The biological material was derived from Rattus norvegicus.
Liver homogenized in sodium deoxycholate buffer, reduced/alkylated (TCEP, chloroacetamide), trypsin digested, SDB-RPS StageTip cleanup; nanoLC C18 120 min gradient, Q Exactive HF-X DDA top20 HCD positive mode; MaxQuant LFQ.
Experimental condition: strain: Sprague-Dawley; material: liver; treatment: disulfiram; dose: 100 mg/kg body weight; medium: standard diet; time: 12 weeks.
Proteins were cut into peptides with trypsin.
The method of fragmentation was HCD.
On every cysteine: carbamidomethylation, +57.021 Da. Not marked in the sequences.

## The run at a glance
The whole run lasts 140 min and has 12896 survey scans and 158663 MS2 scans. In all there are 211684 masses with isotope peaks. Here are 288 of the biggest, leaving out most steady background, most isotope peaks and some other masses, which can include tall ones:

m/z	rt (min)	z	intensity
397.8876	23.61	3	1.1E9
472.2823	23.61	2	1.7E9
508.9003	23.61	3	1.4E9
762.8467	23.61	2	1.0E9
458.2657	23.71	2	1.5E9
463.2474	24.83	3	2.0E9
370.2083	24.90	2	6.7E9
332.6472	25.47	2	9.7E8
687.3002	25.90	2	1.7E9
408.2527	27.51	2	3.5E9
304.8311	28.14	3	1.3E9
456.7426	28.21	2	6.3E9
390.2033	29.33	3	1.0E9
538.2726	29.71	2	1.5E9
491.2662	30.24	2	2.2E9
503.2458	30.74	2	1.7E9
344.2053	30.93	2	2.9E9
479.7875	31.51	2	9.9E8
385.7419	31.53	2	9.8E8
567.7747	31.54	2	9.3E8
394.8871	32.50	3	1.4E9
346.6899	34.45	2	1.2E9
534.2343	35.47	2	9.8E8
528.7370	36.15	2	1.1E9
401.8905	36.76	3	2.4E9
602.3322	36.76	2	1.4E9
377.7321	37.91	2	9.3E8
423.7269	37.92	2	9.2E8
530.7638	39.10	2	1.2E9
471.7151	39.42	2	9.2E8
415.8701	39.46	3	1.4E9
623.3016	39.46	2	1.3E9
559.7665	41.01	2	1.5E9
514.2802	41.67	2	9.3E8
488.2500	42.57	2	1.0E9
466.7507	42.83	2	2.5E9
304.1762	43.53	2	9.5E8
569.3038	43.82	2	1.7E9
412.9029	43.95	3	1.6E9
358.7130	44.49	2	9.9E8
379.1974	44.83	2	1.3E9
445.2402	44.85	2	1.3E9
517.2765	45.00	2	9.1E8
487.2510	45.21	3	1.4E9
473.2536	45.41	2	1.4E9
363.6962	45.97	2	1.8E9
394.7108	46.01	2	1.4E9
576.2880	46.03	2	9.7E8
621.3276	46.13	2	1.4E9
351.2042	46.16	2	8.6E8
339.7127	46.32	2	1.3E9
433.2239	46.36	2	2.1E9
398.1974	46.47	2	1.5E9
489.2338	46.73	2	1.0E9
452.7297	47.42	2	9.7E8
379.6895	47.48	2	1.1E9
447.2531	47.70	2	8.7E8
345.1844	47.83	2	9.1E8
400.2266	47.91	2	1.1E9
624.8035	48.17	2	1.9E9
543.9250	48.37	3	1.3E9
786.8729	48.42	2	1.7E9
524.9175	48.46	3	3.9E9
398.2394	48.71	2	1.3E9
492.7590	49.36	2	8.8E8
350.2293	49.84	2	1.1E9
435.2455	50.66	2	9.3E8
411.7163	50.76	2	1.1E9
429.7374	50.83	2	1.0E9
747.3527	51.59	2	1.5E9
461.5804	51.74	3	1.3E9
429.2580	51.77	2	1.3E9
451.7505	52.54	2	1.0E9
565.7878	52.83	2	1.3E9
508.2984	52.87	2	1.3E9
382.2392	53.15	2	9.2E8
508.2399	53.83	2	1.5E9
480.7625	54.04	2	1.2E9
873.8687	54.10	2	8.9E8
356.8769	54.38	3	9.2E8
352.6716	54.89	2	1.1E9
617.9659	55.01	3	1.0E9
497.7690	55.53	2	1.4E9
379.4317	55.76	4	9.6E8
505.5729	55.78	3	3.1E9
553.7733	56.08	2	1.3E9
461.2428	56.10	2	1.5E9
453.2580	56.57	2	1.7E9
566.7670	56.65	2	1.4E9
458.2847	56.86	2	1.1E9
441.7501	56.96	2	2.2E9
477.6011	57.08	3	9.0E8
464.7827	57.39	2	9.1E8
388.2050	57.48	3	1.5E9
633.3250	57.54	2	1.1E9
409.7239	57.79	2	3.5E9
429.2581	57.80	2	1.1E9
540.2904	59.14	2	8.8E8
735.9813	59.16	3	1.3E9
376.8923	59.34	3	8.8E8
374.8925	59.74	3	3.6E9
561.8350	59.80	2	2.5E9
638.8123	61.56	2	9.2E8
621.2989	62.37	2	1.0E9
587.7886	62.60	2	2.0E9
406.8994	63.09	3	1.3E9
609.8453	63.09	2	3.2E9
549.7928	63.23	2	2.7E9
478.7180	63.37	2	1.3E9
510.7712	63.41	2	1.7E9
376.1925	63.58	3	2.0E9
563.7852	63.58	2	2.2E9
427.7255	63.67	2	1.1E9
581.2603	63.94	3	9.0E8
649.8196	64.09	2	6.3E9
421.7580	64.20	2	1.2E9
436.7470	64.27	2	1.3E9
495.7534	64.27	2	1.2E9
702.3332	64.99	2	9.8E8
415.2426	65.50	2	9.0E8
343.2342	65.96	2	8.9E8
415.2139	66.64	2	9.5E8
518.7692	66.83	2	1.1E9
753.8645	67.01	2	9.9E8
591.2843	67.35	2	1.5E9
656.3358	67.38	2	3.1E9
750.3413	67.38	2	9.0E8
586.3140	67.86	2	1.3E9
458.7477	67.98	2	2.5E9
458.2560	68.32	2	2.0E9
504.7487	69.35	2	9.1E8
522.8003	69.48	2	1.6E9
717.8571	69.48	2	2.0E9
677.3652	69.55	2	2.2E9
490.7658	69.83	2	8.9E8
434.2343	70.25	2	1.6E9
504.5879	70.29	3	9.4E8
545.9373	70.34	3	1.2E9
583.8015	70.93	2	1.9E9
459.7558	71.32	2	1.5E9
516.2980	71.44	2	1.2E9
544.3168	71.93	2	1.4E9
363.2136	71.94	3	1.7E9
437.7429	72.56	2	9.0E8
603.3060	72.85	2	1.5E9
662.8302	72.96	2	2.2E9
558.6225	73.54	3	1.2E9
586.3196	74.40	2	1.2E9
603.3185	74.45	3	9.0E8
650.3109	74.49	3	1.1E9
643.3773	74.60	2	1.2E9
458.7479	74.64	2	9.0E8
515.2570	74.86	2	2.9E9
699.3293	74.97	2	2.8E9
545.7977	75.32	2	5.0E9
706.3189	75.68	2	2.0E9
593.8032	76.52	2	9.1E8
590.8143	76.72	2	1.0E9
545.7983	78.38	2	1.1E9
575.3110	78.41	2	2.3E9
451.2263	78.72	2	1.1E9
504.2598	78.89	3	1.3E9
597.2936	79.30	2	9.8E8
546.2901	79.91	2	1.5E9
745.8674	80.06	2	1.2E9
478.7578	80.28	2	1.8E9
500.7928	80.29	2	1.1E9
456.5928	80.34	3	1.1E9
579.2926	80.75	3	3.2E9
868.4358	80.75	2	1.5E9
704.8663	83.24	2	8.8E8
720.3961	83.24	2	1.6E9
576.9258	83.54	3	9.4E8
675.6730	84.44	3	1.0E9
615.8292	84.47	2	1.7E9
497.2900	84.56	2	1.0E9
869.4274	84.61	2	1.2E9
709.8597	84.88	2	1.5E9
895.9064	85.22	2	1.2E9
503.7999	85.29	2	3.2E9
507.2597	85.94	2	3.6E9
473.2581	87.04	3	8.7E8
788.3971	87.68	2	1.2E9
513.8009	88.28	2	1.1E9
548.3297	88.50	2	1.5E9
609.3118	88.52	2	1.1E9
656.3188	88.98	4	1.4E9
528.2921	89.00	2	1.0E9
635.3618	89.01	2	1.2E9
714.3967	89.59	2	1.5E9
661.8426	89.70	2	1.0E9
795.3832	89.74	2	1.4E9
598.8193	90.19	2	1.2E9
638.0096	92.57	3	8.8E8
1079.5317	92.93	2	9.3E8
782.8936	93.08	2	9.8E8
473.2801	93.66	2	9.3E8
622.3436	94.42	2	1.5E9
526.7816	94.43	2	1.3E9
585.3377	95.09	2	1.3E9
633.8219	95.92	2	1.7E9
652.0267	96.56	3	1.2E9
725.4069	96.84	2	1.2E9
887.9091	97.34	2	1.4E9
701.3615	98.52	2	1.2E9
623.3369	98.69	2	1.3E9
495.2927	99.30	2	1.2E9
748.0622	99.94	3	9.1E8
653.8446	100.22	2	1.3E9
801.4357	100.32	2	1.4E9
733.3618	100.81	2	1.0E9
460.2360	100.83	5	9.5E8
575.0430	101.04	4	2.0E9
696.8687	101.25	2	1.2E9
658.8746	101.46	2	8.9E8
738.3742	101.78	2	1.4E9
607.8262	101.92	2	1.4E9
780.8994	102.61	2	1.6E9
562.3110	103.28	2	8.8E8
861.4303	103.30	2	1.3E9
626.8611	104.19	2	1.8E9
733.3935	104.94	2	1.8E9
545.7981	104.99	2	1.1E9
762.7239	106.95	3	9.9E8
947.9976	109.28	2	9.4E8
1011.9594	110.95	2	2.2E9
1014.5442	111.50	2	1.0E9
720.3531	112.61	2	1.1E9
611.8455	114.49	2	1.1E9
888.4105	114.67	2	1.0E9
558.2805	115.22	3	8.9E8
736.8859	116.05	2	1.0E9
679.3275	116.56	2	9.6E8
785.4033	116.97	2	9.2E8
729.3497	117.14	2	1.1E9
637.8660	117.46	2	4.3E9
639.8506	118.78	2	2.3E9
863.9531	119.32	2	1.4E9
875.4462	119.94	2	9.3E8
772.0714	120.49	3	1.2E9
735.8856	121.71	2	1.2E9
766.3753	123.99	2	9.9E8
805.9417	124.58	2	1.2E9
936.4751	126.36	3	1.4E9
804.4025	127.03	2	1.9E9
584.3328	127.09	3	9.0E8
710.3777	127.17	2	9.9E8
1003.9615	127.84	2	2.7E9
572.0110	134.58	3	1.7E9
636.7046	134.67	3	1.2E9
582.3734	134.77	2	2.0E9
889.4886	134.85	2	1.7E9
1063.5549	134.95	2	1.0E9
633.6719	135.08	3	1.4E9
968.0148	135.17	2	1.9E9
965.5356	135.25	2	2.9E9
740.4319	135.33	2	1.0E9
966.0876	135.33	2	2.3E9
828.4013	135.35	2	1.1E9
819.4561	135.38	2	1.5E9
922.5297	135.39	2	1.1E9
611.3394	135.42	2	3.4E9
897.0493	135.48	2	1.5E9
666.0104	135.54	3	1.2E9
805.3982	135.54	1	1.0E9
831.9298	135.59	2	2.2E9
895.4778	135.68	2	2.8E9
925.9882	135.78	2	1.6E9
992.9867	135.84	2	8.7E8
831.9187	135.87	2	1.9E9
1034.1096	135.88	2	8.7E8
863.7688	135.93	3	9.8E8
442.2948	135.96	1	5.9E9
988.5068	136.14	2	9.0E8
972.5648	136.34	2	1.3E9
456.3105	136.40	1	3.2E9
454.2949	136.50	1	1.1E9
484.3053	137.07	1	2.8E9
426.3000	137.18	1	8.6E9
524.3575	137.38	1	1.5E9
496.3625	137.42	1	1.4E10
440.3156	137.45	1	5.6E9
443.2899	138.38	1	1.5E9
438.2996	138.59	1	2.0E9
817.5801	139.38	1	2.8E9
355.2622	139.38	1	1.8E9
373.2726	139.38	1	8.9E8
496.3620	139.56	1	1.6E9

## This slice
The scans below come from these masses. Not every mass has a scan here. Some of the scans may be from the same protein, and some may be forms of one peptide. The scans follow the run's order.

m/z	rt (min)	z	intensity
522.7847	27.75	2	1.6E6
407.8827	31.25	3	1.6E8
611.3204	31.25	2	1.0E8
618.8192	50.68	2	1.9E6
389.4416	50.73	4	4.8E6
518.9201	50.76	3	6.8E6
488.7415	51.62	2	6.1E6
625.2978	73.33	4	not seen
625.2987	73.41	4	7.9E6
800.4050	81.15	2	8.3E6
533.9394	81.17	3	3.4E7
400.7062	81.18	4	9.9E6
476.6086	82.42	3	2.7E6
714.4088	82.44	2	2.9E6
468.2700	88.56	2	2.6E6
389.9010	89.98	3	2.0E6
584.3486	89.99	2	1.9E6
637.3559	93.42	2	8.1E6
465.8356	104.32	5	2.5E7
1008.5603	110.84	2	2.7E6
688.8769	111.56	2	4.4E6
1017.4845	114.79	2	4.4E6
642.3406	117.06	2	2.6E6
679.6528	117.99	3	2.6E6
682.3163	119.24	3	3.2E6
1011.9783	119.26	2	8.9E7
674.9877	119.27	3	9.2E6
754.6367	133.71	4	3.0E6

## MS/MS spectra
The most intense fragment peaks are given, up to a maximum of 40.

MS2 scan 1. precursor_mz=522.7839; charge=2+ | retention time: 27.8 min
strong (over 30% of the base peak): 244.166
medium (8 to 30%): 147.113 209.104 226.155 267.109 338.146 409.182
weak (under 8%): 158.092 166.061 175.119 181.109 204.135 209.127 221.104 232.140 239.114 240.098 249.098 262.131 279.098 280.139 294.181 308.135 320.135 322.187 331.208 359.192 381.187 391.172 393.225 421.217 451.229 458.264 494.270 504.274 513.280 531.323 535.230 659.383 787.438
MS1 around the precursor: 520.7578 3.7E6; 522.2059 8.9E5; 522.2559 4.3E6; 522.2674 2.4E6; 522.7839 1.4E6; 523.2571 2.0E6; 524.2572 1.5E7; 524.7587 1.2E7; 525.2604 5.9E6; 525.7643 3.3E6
Interpretation: QQQQTVVGR with an M+1 precursor
Confidence: 90%
From: Receptor (chemosensory) transporter protein 4 (Rtp4, A0ABK0KWB4)
Peak assignments:
158.092 → y1-NH3
175.119 → y1
232.140 → y2
239.114 → b2-H2O
240.098 → b2-NH3
331.208 → y3
513.280 → parent-H2O²⁺
531.323 → y5
659.383 → y6
787.438 → y7

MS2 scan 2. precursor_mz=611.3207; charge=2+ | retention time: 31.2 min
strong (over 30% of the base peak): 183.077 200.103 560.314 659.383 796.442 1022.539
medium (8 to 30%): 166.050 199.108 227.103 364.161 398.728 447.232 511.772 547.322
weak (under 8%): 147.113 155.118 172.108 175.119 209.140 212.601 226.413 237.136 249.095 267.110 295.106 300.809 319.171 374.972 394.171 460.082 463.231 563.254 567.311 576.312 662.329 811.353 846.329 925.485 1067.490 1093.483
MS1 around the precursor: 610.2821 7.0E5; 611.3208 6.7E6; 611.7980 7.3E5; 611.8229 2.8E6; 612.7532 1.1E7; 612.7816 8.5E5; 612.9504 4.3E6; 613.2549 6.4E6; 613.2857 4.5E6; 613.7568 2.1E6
Interpretation: AQPEHVISQGR
Confidence: 99%
From: 3-mercaptopyruvate sulfurtransferase (Mpst, P97532)
Peak assignments:
172.108 → a2
175.119 → y1
183.077 → b2-NH3
199.108 → int(PE-CO)
200.103 → b2
209.140 → int(HV-CO)
227.103 → int(PE)
237.136 → int(HV)
267.110 → int(EH)
364.161 → int(PEH)
398.728 → y7²⁺
447.232 → y4
463.231 → int(PEHV)
511.772 → y9²⁺
560.314 → y5
563.254 → b5
576.312 → int(PEHVI)
659.383 → y6
662.329 → b6
796.442 → y7
925.485 → y8
1022.539 → y9

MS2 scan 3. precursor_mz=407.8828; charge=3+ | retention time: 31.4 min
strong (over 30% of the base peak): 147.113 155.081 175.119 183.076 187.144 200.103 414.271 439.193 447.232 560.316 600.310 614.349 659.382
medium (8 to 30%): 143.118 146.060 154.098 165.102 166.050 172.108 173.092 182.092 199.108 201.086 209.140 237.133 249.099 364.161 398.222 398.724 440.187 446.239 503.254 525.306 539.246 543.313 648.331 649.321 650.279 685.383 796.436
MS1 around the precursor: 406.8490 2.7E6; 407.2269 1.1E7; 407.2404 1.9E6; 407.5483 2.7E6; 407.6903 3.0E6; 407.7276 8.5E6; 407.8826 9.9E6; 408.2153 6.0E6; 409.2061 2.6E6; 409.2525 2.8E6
The same neutral mass as scan 2, at another charge and at about the same time. The peaks in common include scan 2's b2, y1, y4, y5, y6, y7 and y7²⁺.
Interpretation: AQPEHVISQGR
Confidence: 99%
From: 3-mercaptopyruvate sulfurtransferase (Mpst, P97532)
Peak assignments:
172.108 → a2
175.119 → y1
182.092 → b2-H2O
183.076 → b2-NH3
200.103 → b2
364.161 → int(PEH)
398.724 → y7²⁺
447.232 → y4
503.254 → y9-NH3²⁺
560.316 → y5
659.382 → y6
796.436 → y7
Apparently also in the isolation window: QAAEGPLK (2+), giving y1 147.113, y4 414.271, y5 543.313, y6 614.349, y7 685.383

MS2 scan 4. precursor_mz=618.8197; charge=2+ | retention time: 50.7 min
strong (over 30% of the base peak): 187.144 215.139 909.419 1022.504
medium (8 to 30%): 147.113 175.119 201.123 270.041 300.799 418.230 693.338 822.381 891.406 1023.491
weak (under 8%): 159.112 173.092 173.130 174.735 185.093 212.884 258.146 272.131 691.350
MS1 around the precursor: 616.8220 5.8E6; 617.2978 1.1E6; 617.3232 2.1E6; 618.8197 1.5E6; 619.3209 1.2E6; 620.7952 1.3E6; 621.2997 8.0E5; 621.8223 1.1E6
Interpretation: TLLSETSSPSSK
Confidence: 99%
From: ubiquitinyl hydrolase 1 (Usp24, A0A8I6A2B7)
Peak assignments:
147.113 → y1
173.130 → int(LS-CO)
185.093 → int(SP)
187.144 → a2
201.123 → int(LS)
215.139 → b2
418.230 → y4
693.338 → y7
822.381 → y8
891.406 → y9-H2O
909.419 → y9
1022.504 → y10

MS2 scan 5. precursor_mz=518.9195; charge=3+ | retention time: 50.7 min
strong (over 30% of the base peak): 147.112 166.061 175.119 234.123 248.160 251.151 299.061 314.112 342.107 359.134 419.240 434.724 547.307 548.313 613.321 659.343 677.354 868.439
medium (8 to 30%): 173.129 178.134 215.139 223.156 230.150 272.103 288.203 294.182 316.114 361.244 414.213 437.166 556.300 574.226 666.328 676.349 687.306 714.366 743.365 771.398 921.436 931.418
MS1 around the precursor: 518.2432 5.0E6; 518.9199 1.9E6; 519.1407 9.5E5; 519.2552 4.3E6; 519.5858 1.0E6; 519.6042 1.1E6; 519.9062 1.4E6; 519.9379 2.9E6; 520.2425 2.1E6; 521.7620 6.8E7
Interpretation: LHYGTDPGTGHPFR
Confidence: 99%
From: FAD synthase (rCG_62600, A6J6F7)
Peak assignments:
175.119 → y1
223.156 → a2
251.151 → b2
414.213 → b3
419.240 → y3
434.724 → y8²⁺
437.166 → int(YGTD)
556.300 → y4
613.321 → y5
687.306 → b6
714.366 → y6
868.439 → y8

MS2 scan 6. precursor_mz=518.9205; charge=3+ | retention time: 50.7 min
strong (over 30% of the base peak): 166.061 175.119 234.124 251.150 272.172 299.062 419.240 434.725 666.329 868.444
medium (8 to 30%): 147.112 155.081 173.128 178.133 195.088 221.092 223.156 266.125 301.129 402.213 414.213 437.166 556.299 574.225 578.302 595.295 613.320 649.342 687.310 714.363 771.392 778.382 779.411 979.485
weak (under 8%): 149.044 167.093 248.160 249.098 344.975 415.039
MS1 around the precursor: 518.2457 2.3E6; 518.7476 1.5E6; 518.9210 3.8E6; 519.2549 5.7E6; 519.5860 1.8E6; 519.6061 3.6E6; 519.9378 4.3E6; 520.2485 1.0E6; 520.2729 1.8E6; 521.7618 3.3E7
The same precursor as scan 5 and at about the same time. The peaks in common include scan 5's b6, y1, y3, y4, y5, y6, y8 and y8²⁺.
Interpretation: LHYGTDPGTGHPFR
Confidence: 99%
From: FAD synthase (rCG_62600, A6J6F7)
Peak assignments:
155.081 → int(PG)
167.093 → int(GH-CO)
175.119 → y1
195.088 → int(GH)
221.092 → int(YG)
223.156 → a2
251.150 → b2
301.129 → int(HY)
402.213 → y3-NH3
414.213 → b3
419.240 → y3
434.725 → y8²⁺
437.166 → int(YGTD)
556.299 → y4
613.320 → y5
687.310 → b6
714.363 → y6
771.392 → y7
868.444 → y8
Apparently also in the isolation window: HQALQAEIAGHEPR (3+), giving b2 266.125, y2 272.172, b5 578.302, y5 595.295, b6 649.342, y6 666.329, b7 778.382, y7 779.411

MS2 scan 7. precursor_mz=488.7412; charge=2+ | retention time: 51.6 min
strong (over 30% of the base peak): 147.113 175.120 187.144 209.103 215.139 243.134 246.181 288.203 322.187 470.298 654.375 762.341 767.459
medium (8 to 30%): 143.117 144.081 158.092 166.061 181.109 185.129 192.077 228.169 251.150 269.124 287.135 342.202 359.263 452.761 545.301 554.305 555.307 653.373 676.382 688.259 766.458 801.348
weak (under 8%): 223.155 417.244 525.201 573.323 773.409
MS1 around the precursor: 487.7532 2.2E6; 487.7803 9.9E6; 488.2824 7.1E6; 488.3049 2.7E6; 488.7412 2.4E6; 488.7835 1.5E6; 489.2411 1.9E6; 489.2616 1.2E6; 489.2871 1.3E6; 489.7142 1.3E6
Interpretation: TLGGEGWEK
Confidence: 90%
From: FAD synthase (rCG_62600, A6J6F7)
Peak assignments:
147.113 → y1
187.144 → a2
215.139 → b2
762.341 → y7

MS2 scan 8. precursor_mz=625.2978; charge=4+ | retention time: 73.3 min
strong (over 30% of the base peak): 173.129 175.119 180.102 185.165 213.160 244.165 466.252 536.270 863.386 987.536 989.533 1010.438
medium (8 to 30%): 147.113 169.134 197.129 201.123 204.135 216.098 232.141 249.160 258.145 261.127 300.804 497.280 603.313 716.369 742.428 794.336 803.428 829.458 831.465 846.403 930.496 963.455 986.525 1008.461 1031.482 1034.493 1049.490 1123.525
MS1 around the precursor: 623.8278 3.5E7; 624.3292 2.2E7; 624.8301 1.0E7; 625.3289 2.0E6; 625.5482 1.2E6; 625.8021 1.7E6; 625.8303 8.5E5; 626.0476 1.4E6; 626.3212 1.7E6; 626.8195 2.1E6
Interpretation: VLLDGPHDTLNCEACSLHPHGR
Confidence: 90%
From: Receptor (chemosensory) transporter protein 4 (Rtp4, A0ABK0KWB4)
Peak assignments:
175.119 → y1
185.165 → a2
213.160 → b2
232.141 → y2
466.252 → y4
603.313 → y5
803.428 → y7
963.455 → y8
1008.461 → b18-NH3²⁺
1034.493 → y9

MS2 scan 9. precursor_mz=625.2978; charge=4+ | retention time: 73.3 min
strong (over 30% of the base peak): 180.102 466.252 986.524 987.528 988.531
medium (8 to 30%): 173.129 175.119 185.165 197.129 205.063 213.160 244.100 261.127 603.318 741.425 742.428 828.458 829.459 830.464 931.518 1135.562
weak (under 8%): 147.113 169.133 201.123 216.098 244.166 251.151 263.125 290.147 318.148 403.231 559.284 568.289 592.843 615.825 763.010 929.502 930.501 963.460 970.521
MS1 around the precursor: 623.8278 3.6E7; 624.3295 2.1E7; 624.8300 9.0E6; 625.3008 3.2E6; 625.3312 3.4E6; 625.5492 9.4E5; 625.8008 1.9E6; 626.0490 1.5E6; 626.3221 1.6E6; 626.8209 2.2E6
The same precursor as scan 8 and at about the same time. The peaks in common include scan 8's b2, y1, y4, y5 and y8.
Interpretation: VLLDGPHDTLNCEACSLHPHGR
Confidence: 60%
Could also be: none of these (40%)
From: Receptor (chemosensory) transporter protein 4 (Rtp4, A0ABK0KWB4), if the peptide is right
Peak assignments:
175.119 → y1
185.165 → a2
213.160 → b2
466.252 → y4
603.318 → y5
963.460 → y8
Apparently also in the isolation window: IM(ox)GTSPLQIDR (2+), giving b2 261.127, y2 290.147, b3 318.148, y3 403.231, y6 741.425, y7 828.458, y8 929.502, y9 986.524

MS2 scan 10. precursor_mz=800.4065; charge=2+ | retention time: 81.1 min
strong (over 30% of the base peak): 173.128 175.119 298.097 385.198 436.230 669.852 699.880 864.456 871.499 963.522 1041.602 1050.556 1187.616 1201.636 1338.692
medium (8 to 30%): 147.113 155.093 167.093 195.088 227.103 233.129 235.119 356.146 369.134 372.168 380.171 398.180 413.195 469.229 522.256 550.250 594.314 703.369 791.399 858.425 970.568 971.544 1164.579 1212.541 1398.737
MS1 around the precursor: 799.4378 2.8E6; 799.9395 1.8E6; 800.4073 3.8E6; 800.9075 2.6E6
Interpretation: AFGHHSVSLLDGGFR
Confidence: 90%
From: 3-mercaptopyruvate sulfurtransferase (Mpst, P97532)
Peak assignments:
175.119 → y1
385.198 → a4
413.195 → b4
436.230 → y4
522.256 → a5
550.250 → b5
594.314 → y11²⁺
791.399 → parent-H2O²⁺
864.456 → y8
963.522 → y9
1050.556 → y10
1164.579 → b11
1187.616 → y11

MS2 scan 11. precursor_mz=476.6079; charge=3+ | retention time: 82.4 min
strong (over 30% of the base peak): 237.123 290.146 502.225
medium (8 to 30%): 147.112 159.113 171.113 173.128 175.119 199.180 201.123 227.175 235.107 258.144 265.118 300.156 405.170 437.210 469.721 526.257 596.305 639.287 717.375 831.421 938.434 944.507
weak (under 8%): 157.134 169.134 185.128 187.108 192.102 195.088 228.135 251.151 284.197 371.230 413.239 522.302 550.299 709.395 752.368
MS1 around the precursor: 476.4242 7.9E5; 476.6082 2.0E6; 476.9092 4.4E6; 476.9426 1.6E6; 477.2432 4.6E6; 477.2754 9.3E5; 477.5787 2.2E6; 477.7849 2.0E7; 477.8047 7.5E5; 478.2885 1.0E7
Interpretation: LSVALINPTDKEK
Confidence: 99%
From: Protein 4.2 (Epb42, A6HPL9)
Peak assignments:
147.112 → y1
173.128 → a2
201.123 → b2
258.144 → y2-H2O
371.230 → b4
717.375 → y6
831.421 → y7
944.507 → y8
Apparently also in the isolation window: TYIIGELHPDDR (3+), giving y1 175.119, b2 265.118, y2 290.146, y3 405.170, y4 502.225, y5 639.287, y6 752.368, y8 938.434

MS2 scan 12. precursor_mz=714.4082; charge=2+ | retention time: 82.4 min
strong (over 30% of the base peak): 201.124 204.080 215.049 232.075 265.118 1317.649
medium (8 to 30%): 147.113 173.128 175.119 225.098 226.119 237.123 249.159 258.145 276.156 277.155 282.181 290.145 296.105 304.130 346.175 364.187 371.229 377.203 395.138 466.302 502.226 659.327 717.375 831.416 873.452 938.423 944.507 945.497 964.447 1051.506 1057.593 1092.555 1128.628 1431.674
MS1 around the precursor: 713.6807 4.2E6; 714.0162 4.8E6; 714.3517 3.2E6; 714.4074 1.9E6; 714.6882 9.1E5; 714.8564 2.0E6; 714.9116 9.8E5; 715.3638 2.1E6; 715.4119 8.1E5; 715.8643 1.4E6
The same neutral mass as scan 11, at another charge and at about the same time. Shared peaks include that scan's b2, b4, y1, y6, y7 and y8.
Interpretation: LSVALINPTDKEK
Confidence: 99%
From: Protein 4.2 (Epb42, A6HPL9)
Peak assignments:
147.113 → y1
173.128 → a2
201.124 → b2
258.145 → y2-H2O
276.156 → y2
282.181 → b3-H2O
371.229 → b4
466.302 → b5-H2O
717.375 → y6
831.416 → y7
944.507 → y8
1057.593 → y9
1128.628 → y10
Apparently also in the isolation window: ACYLSINPQKDETLETEK (3+), giving b2 232.075, y3 377.203, b3 395.138, y8 964.447, y11 1317.649

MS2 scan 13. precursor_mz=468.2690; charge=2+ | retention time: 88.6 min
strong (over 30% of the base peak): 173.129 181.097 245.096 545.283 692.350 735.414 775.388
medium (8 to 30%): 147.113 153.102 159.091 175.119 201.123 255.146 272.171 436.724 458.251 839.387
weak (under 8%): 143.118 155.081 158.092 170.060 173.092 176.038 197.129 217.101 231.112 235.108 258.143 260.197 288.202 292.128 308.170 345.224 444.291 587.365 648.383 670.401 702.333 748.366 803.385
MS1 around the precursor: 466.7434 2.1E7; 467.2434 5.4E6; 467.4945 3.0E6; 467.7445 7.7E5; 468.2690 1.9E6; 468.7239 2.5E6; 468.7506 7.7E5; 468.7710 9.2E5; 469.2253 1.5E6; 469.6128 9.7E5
Interpretation: SISGFVGLR
Confidence: 99%
From: ubiquitinyl hydrolase 1 (Usp24, A0A8I6A2B7)
Peak assignments:
158.092 → y1-NH3
173.129 → a2
175.119 → y1
201.123 → b2
258.143 → int(ISG)
288.202 → y2
292.128 → int(SGF)
345.224 → y3
444.291 → y4
648.383 → y6
735.414 → y7

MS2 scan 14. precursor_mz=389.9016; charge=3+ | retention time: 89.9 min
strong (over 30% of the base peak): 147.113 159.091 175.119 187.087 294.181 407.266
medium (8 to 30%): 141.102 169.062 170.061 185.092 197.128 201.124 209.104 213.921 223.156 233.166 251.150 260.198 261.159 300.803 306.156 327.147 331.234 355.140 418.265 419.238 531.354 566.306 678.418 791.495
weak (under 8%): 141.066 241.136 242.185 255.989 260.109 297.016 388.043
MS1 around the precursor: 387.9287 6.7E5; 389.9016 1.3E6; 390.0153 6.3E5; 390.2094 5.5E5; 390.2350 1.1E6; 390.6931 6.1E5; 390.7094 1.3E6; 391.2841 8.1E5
Interpretation: APAHIFLSALK
Confidence: 99%
From: Protein 4.2 (Epb42, A6HPL9)
Peak assignments:
141.102 → a2
147.113 → y1
201.124 → y4-NH3²⁺
242.185 → y2-H2O
260.198 → y2
306.156 → int(PAH)
331.234 → y3
418.265 → y4
419.238 → b8²⁺
531.354 → y5
566.306 → int(PAHIF)
678.418 → y6
791.495 → y7

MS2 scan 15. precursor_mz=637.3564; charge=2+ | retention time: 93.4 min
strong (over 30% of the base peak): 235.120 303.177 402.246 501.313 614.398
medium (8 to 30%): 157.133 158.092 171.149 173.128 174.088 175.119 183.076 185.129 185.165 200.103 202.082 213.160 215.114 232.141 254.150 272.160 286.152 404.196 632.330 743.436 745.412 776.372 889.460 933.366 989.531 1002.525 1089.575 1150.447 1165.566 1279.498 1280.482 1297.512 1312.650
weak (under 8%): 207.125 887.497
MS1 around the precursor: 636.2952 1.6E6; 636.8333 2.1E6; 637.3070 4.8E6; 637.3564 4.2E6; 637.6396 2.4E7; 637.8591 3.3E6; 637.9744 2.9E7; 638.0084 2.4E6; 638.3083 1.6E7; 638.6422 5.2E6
Interpretation: IASILNASLDEK
Confidence: 90%
From: Receptor (chemosensory) transporter protein 4 (Rtp4, A0ABK0KWB4)
Peak assignments:
157.133 → a2
185.129 → b2
254.150 → b3-H2O
272.160 → b3
776.372 → y7
889.460 → y8
1089.575 → y10
Apparently also in the isolation window: NSYPHFYDGSEIVVAGR (3+), giving y1 175.119, b2 202.082, y2 232.141, y3 303.177, y4 402.246, y5 501.313, y6 614.398, y7 743.436, y9 887.497, y10 1002.525, b11 1297.512, y12 1312.650

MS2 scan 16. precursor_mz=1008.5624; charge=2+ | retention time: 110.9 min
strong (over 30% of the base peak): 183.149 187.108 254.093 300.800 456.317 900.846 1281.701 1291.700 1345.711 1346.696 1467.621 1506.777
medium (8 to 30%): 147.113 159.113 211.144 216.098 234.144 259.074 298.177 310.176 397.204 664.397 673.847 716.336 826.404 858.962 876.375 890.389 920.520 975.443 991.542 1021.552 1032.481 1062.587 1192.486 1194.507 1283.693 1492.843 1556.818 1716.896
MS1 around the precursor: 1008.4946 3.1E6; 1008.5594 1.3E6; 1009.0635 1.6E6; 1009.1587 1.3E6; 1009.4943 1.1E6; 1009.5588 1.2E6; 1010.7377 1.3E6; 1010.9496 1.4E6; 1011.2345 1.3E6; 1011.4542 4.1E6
Interpretation: SVLPISQTQAAQQGALLYK
Confidence: 99%
From: Protein 4.2 (Epb42, A6HPL9)
Peak assignments:
147.113 → y1
159.113 → a2
187.108 → b2
298.177 → int(PIS)
310.176 → y2
664.397 → y6
858.962 → y16²⁺
920.520 → y8
991.542 → y9
1062.587 → y10
1291.700 → y12
1506.777 → y14
1716.896 → y16
Apparently also in the isolation window: KTEEDLCVGCFQPIPM(ox)DSSDLKPVLK (3+), giving y4 456.317, b6 716.336, b7 876.375, b8 975.443, b10 1192.486, b12 1467.621

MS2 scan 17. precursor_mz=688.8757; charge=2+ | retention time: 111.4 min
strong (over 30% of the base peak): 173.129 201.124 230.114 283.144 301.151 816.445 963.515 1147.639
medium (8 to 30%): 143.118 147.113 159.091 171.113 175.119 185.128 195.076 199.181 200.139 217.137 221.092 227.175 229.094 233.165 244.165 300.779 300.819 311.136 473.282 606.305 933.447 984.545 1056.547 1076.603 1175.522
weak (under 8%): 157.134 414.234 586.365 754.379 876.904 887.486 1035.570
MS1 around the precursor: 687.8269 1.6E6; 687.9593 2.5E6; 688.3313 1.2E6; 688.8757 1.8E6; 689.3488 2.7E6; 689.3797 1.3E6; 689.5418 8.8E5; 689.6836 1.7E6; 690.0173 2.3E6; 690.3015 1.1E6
Interpretation: TQAIFPISSLGDK
Confidence: 99%
From: Protein 4.2 (Epb42, A6HPL9)
Peak assignments:
143.118 → int(LG-CO)
147.113 → y1
157.134 → int(AI-CO)
171.113 → int(LG)
173.129 → int(IS-CO)
185.128 → int(AI)
201.124 → int(IS)
230.114 → b2
283.144 → b3-H2O
301.151 → b3
414.234 → b4
606.305 → y6
816.445 → y8
963.515 → y9
1076.603 → y10
1147.639 → y11

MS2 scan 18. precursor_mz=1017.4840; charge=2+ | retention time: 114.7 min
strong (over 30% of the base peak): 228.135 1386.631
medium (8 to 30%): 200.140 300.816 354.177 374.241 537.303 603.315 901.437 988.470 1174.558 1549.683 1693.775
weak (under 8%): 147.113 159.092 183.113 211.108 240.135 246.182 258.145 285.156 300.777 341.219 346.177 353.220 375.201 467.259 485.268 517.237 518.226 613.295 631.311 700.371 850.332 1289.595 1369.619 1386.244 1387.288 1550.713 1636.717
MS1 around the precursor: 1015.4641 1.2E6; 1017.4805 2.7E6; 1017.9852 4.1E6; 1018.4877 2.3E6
Interpretation: LNLGSYPDWSSNYYQVK
Confidence: 99%
From: FAD synthase (rCG_62600, A6J6F7)
Peak assignments:
147.113 → y1
159.092 → imm. W
200.140 → a2
211.108 → b2-NH3
228.135 → b2
240.135 → int(LGS-H2O)
246.182 → y2
258.145 → int(LGS)
285.156 → int(NLG)
341.219 → b3
374.241 → y3
467.259 → b5-H2O
485.268 → b5
537.303 → y4
631.311 → b6-NH3
700.371 → y5
901.437 → y7
988.470 → y8
1174.558 → y9
1289.595 → y10
1369.619 → y11-NH3
1386.631 → y11
1549.683 → y12
1636.717 → y13
1693.775 → y14

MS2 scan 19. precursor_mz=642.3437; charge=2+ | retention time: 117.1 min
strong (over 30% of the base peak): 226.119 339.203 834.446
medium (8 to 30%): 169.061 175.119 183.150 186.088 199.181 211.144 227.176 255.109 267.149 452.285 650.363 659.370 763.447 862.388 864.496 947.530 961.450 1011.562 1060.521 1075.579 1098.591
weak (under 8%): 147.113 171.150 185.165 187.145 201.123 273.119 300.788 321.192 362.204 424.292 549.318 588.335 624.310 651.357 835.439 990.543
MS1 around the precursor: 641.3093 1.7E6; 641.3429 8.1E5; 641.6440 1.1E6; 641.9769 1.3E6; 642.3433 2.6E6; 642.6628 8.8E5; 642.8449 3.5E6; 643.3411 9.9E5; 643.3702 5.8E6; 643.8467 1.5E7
Interpretation: GQSFTITLNFR
Confidence: 99%
From: Protein 4.2 (Epb42, A6HPL9)
Peak assignments:
169.061 → b2-NH3
175.119 → y1
186.088 → b2
255.109 → b3-H2O
273.119 → b3
549.318 → y4
650.363 → y5
763.447 → y6
864.496 → y7
1011.562 → y8
1098.591 → y9

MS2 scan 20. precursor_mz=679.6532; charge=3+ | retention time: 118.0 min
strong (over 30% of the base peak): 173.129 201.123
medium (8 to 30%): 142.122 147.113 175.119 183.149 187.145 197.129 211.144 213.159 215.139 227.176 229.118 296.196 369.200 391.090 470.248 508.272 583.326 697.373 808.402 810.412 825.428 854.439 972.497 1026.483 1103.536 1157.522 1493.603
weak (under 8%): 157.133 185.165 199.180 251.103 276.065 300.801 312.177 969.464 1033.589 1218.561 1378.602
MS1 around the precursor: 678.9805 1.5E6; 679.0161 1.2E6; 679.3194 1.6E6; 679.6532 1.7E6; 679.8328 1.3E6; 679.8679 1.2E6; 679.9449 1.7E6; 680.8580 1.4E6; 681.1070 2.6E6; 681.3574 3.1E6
Interpretation: LTVEVDCDMFQNLTGHR with an M+2 precursor
Confidence: 99%
From: Protein 4.2 (Epb42, A6HPL9)
Peak assignments:
173.129 → int(TV-CO)
175.119 → y1
187.145 → a2
197.129 → b2-H2O
201.123 → int(TV)
215.139 → b2
229.118 → int(VE)
276.065 → int(DC)
296.196 → b3-H2O
312.177 → y2
369.200 → y3
391.090 → int(DCD)
470.248 → y4
583.326 → y5
697.373 → y6
808.402 → y7-NH3
825.428 → y7
972.497 → y8
1103.536 → y9
1218.561 → y10
1378.602 → y11
1493.603 → y12

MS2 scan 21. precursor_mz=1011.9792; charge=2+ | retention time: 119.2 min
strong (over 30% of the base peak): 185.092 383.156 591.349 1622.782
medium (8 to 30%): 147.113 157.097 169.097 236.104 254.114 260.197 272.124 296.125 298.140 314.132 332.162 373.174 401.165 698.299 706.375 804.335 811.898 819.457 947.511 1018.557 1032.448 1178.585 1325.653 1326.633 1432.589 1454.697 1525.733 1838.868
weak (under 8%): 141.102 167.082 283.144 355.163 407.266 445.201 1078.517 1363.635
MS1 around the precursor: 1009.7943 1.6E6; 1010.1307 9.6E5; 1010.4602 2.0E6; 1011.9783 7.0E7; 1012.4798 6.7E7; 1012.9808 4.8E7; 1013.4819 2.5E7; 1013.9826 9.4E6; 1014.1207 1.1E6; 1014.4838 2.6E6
Interpretation: SPSEPAEFCAQLDPSFIK
Confidence: 99%
From: 3-mercaptopyruvate sulfurtransferase (Mpst, P97532)
Peak assignments:
141.102 → int(PA-CO)
147.113 → y1
157.097 → a2
167.082 → b2-H2O
169.097 → int(PA)
185.092 → b2
254.114 → b3-H2O
260.197 → y2
272.124 → b3
296.125 → int(PSE-H2O)
298.140 → int(EPA)
314.132 → int(PSE)
332.162 → int(PSF)
373.174 → a4
383.156 → b4-H2O
401.165 → b4
407.266 → y3
591.349 → y5
698.299 → b7
706.375 → y6
811.898 → y14²⁺
819.457 → y7
947.511 → y8
1018.557 → y9
1178.585 → y10
1325.653 → y11
1432.589 → b13
1454.697 → y12
1525.733 → y13
1622.782 → y14
1838.868 → y16

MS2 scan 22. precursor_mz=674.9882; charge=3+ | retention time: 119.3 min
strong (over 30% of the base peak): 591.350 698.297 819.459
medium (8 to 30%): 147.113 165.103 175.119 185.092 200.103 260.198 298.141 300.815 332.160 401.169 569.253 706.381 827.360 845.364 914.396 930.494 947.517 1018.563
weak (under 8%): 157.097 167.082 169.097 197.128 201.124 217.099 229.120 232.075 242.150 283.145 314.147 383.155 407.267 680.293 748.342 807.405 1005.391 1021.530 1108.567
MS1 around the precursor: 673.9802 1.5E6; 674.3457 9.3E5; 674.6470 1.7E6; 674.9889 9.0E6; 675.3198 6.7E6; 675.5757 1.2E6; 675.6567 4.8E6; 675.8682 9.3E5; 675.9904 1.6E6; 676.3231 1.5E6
The same neutral mass as scan 21, at another charge and at about the same time. Recurring here: scan 21's y1, y2, y3, y5, y6, y7, y8 and y9.
Interpretation: SPSEPAEFCAQLDPSFIK
Confidence: 98%
From: 3-mercaptopyruvate sulfurtransferase (Mpst, P97532)
Peak assignments:
147.113 → y1
157.097 → a2
167.082 → b2-H2O
169.097 → int(PA)
185.092 → b2
200.103 → int(AQ)
201.124 → int(LD-CO)
229.120 → int(LD)
232.075 → int(CA)
242.150 → int(QL)
260.198 → y2
298.141 → int(EPA)
314.147 → int(PSF-H2O)
332.160 → int(PSF)
383.155 → b4-H2O
401.169 → b4
407.267 → y3
569.253 → b6
591.350 → y5
680.293 → b7-H2O
698.297 → b7
706.381 → y6
819.459 → y7
827.360 → b8-H2O
845.364 → b8
930.494 → y8-NH3
947.517 → y8
1005.391 → b9
1018.563 → y9

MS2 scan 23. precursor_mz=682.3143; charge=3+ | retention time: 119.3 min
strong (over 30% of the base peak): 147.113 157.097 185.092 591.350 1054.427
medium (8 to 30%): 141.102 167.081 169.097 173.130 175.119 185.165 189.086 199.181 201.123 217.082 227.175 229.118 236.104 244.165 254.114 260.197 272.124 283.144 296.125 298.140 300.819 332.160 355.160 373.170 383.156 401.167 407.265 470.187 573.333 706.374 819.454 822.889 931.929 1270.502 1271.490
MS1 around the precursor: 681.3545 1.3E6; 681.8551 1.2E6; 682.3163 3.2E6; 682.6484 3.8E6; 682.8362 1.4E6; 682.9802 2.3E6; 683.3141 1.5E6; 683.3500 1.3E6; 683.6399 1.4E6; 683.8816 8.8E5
Against scan 21, the neutral mass is about 21.98 Da heavier. The peaks in common include that scan's b3, b4, y1, y2, y3, y5, y6 and y7. Moved by the same mass, divided by the ion's charge: scan 21's y14²⁺ to 822.889.
Interpretation: SPSEPAEFCAQLDPSFIK + a sodium ion in place of a proton (+21.982 Da) (site open)
Confidence: 90%
From: 3-mercaptopyruvate sulfurtransferase (Mpst, P97532)
Peak assignments:
141.102 → int(PA-CO)
147.113 → y1
157.097 → a2
167.081 → b2-H2O
169.097 → int(PA)
185.092 → b2
189.086 → int(SE-CO)
201.123 → int(LD-CO)
217.082 → int(SE)
229.118 → int(LD)
254.114 → b3-H2O
260.197 → y2
272.124 → b3
298.140 → int(EPA)
332.160 → int(PSF)
373.170 → a4
383.156 → b4-H2O
401.167 → b4
407.265 → y3
573.333 → y5-H2O
591.350 → y5
706.374 → y6
819.454 → y7
822.889 → y14²⁺

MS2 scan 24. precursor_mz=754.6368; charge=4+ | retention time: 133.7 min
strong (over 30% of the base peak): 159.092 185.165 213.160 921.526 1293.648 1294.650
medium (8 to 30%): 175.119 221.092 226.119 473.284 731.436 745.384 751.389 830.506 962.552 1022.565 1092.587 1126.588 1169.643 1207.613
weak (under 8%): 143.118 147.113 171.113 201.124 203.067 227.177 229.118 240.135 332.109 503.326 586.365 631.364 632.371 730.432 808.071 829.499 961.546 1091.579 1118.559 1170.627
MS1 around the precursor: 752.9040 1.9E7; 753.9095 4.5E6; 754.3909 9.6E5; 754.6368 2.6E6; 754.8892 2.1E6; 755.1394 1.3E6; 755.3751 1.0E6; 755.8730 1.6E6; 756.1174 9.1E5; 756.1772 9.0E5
Interpretation: YGLGSVWPGSSLHTQFQFTPTHLGLQR with an M+1 precursor
Confidence: 90%
From: Protein 4.2 (Epb42, A6HPL9)
Peak assignments:
159.092 → imm. W
175.119 → y1
221.092 → b2
473.284 → y4
586.365 → y5
751.389 → y20³⁺
921.526 → y8
1022.565 → y9
1126.588 → y20²⁺
1169.643 → y10

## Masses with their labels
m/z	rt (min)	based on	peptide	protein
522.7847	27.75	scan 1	QQQQTVVGR with an M+1 precursor	Rtp4
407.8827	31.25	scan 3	AQPEHVISQGR	Mpst
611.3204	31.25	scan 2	AQPEHVISQGR	Mpst
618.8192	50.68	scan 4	TLLSETSSPSSK	Usp24
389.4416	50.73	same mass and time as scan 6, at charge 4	LHYGTDPGTGHPFR	FAD synthase (A6J6F7)
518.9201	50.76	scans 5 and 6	LHYGTDPGTGHPFR	FAD synthase (A6J6F7)
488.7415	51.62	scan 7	TLGGEGWEK	FAD synthase (A6J6F7)
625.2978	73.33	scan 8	VLLDGPHDTLNCEACSLHPHGR	Rtp4
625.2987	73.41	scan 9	VLLDGPHDTLNCEACSLHPHGR (uncertain)	Rtp4, if the peptide is right
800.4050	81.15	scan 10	AFGHHSVSLLDGGFR	Mpst
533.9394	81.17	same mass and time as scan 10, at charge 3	AFGHHSVSLLDGGFR	Mpst
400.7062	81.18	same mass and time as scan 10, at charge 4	AFGHHSVSLLDGGFR	Mpst
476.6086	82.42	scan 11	LSVALINPTDKEK	Epb42
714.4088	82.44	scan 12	LSVALINPTDKEK	Epb42
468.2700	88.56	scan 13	SISGFVGLR	Usp24
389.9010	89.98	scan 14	APAHIFLSALK	Epb42
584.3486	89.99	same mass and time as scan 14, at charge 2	APAHIFLSALK	Epb42
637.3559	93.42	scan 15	IASILNASLDEK	Rtp4
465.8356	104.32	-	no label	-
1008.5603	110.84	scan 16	SVLPISQTQAAQQGALLYK	Epb42
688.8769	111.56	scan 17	TQAIFPISSLGDK	Epb42
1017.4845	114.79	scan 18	LNLGSYPDWSSNYYQVK	FAD synthase (A6J6F7)
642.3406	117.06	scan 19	GQSFTITLNFR	Epb42
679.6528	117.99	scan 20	LTVEVDCDMFQNLTGHR with an M+2 precursor	Epb42
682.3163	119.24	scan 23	SPSEPAEFCAQLDPSFIK with a sodium ion in place of a proton (+21.982 Da) (unlocalised)	Mpst
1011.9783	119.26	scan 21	SPSEPAEFCAQLDPSFIK	Mpst
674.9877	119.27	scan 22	SPSEPAEFCAQLDPSFIK	Mpst
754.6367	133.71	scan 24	YGLGSVWPGSSLHTQFQFTPTHLGLQR with an M+1 precursor	Epb42

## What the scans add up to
- Scans 1, 8 and 15: 3 peptides of Receptor (chemosensory) transporter protein 4 (Rtp4, A0ABK0KWB4). These scans cover residues 46-54 and 134-167 of its 245 residues. Scan 9 may belong here too.
- Scans 2, 3, 10, 21, 22 and 23: 3 peptides of 3-mercaptopyruvate sulfurtransferase (Mpst, P97532). These scans cover residues 119-133, 147-164 and 283-293 of its 297 residues.
- Scans 4 and 13: 2 peptides of ubiquitinyl hydrolase 1 (Usp24, A0A8I6A2B7). These scans cover residues 1146-1157 and 1701-1709 of its 2637 residues.
- Scans 5, 6, 7 and 18: 3 peptides of FAD synthase (rCG_62600, A6J6F7). These scans cover residues 114-122, 132-145 and 211-227 of its 552 residues.
- Scans 11, 12, 14, 16, 17, 19, 20 and 24: 7 peptides of Protein 4.2 (Epb42, A6HPL9). These scans cover residues 36-57, 75-87, 226-244, 491-503 and 635-678 of its 689 residues.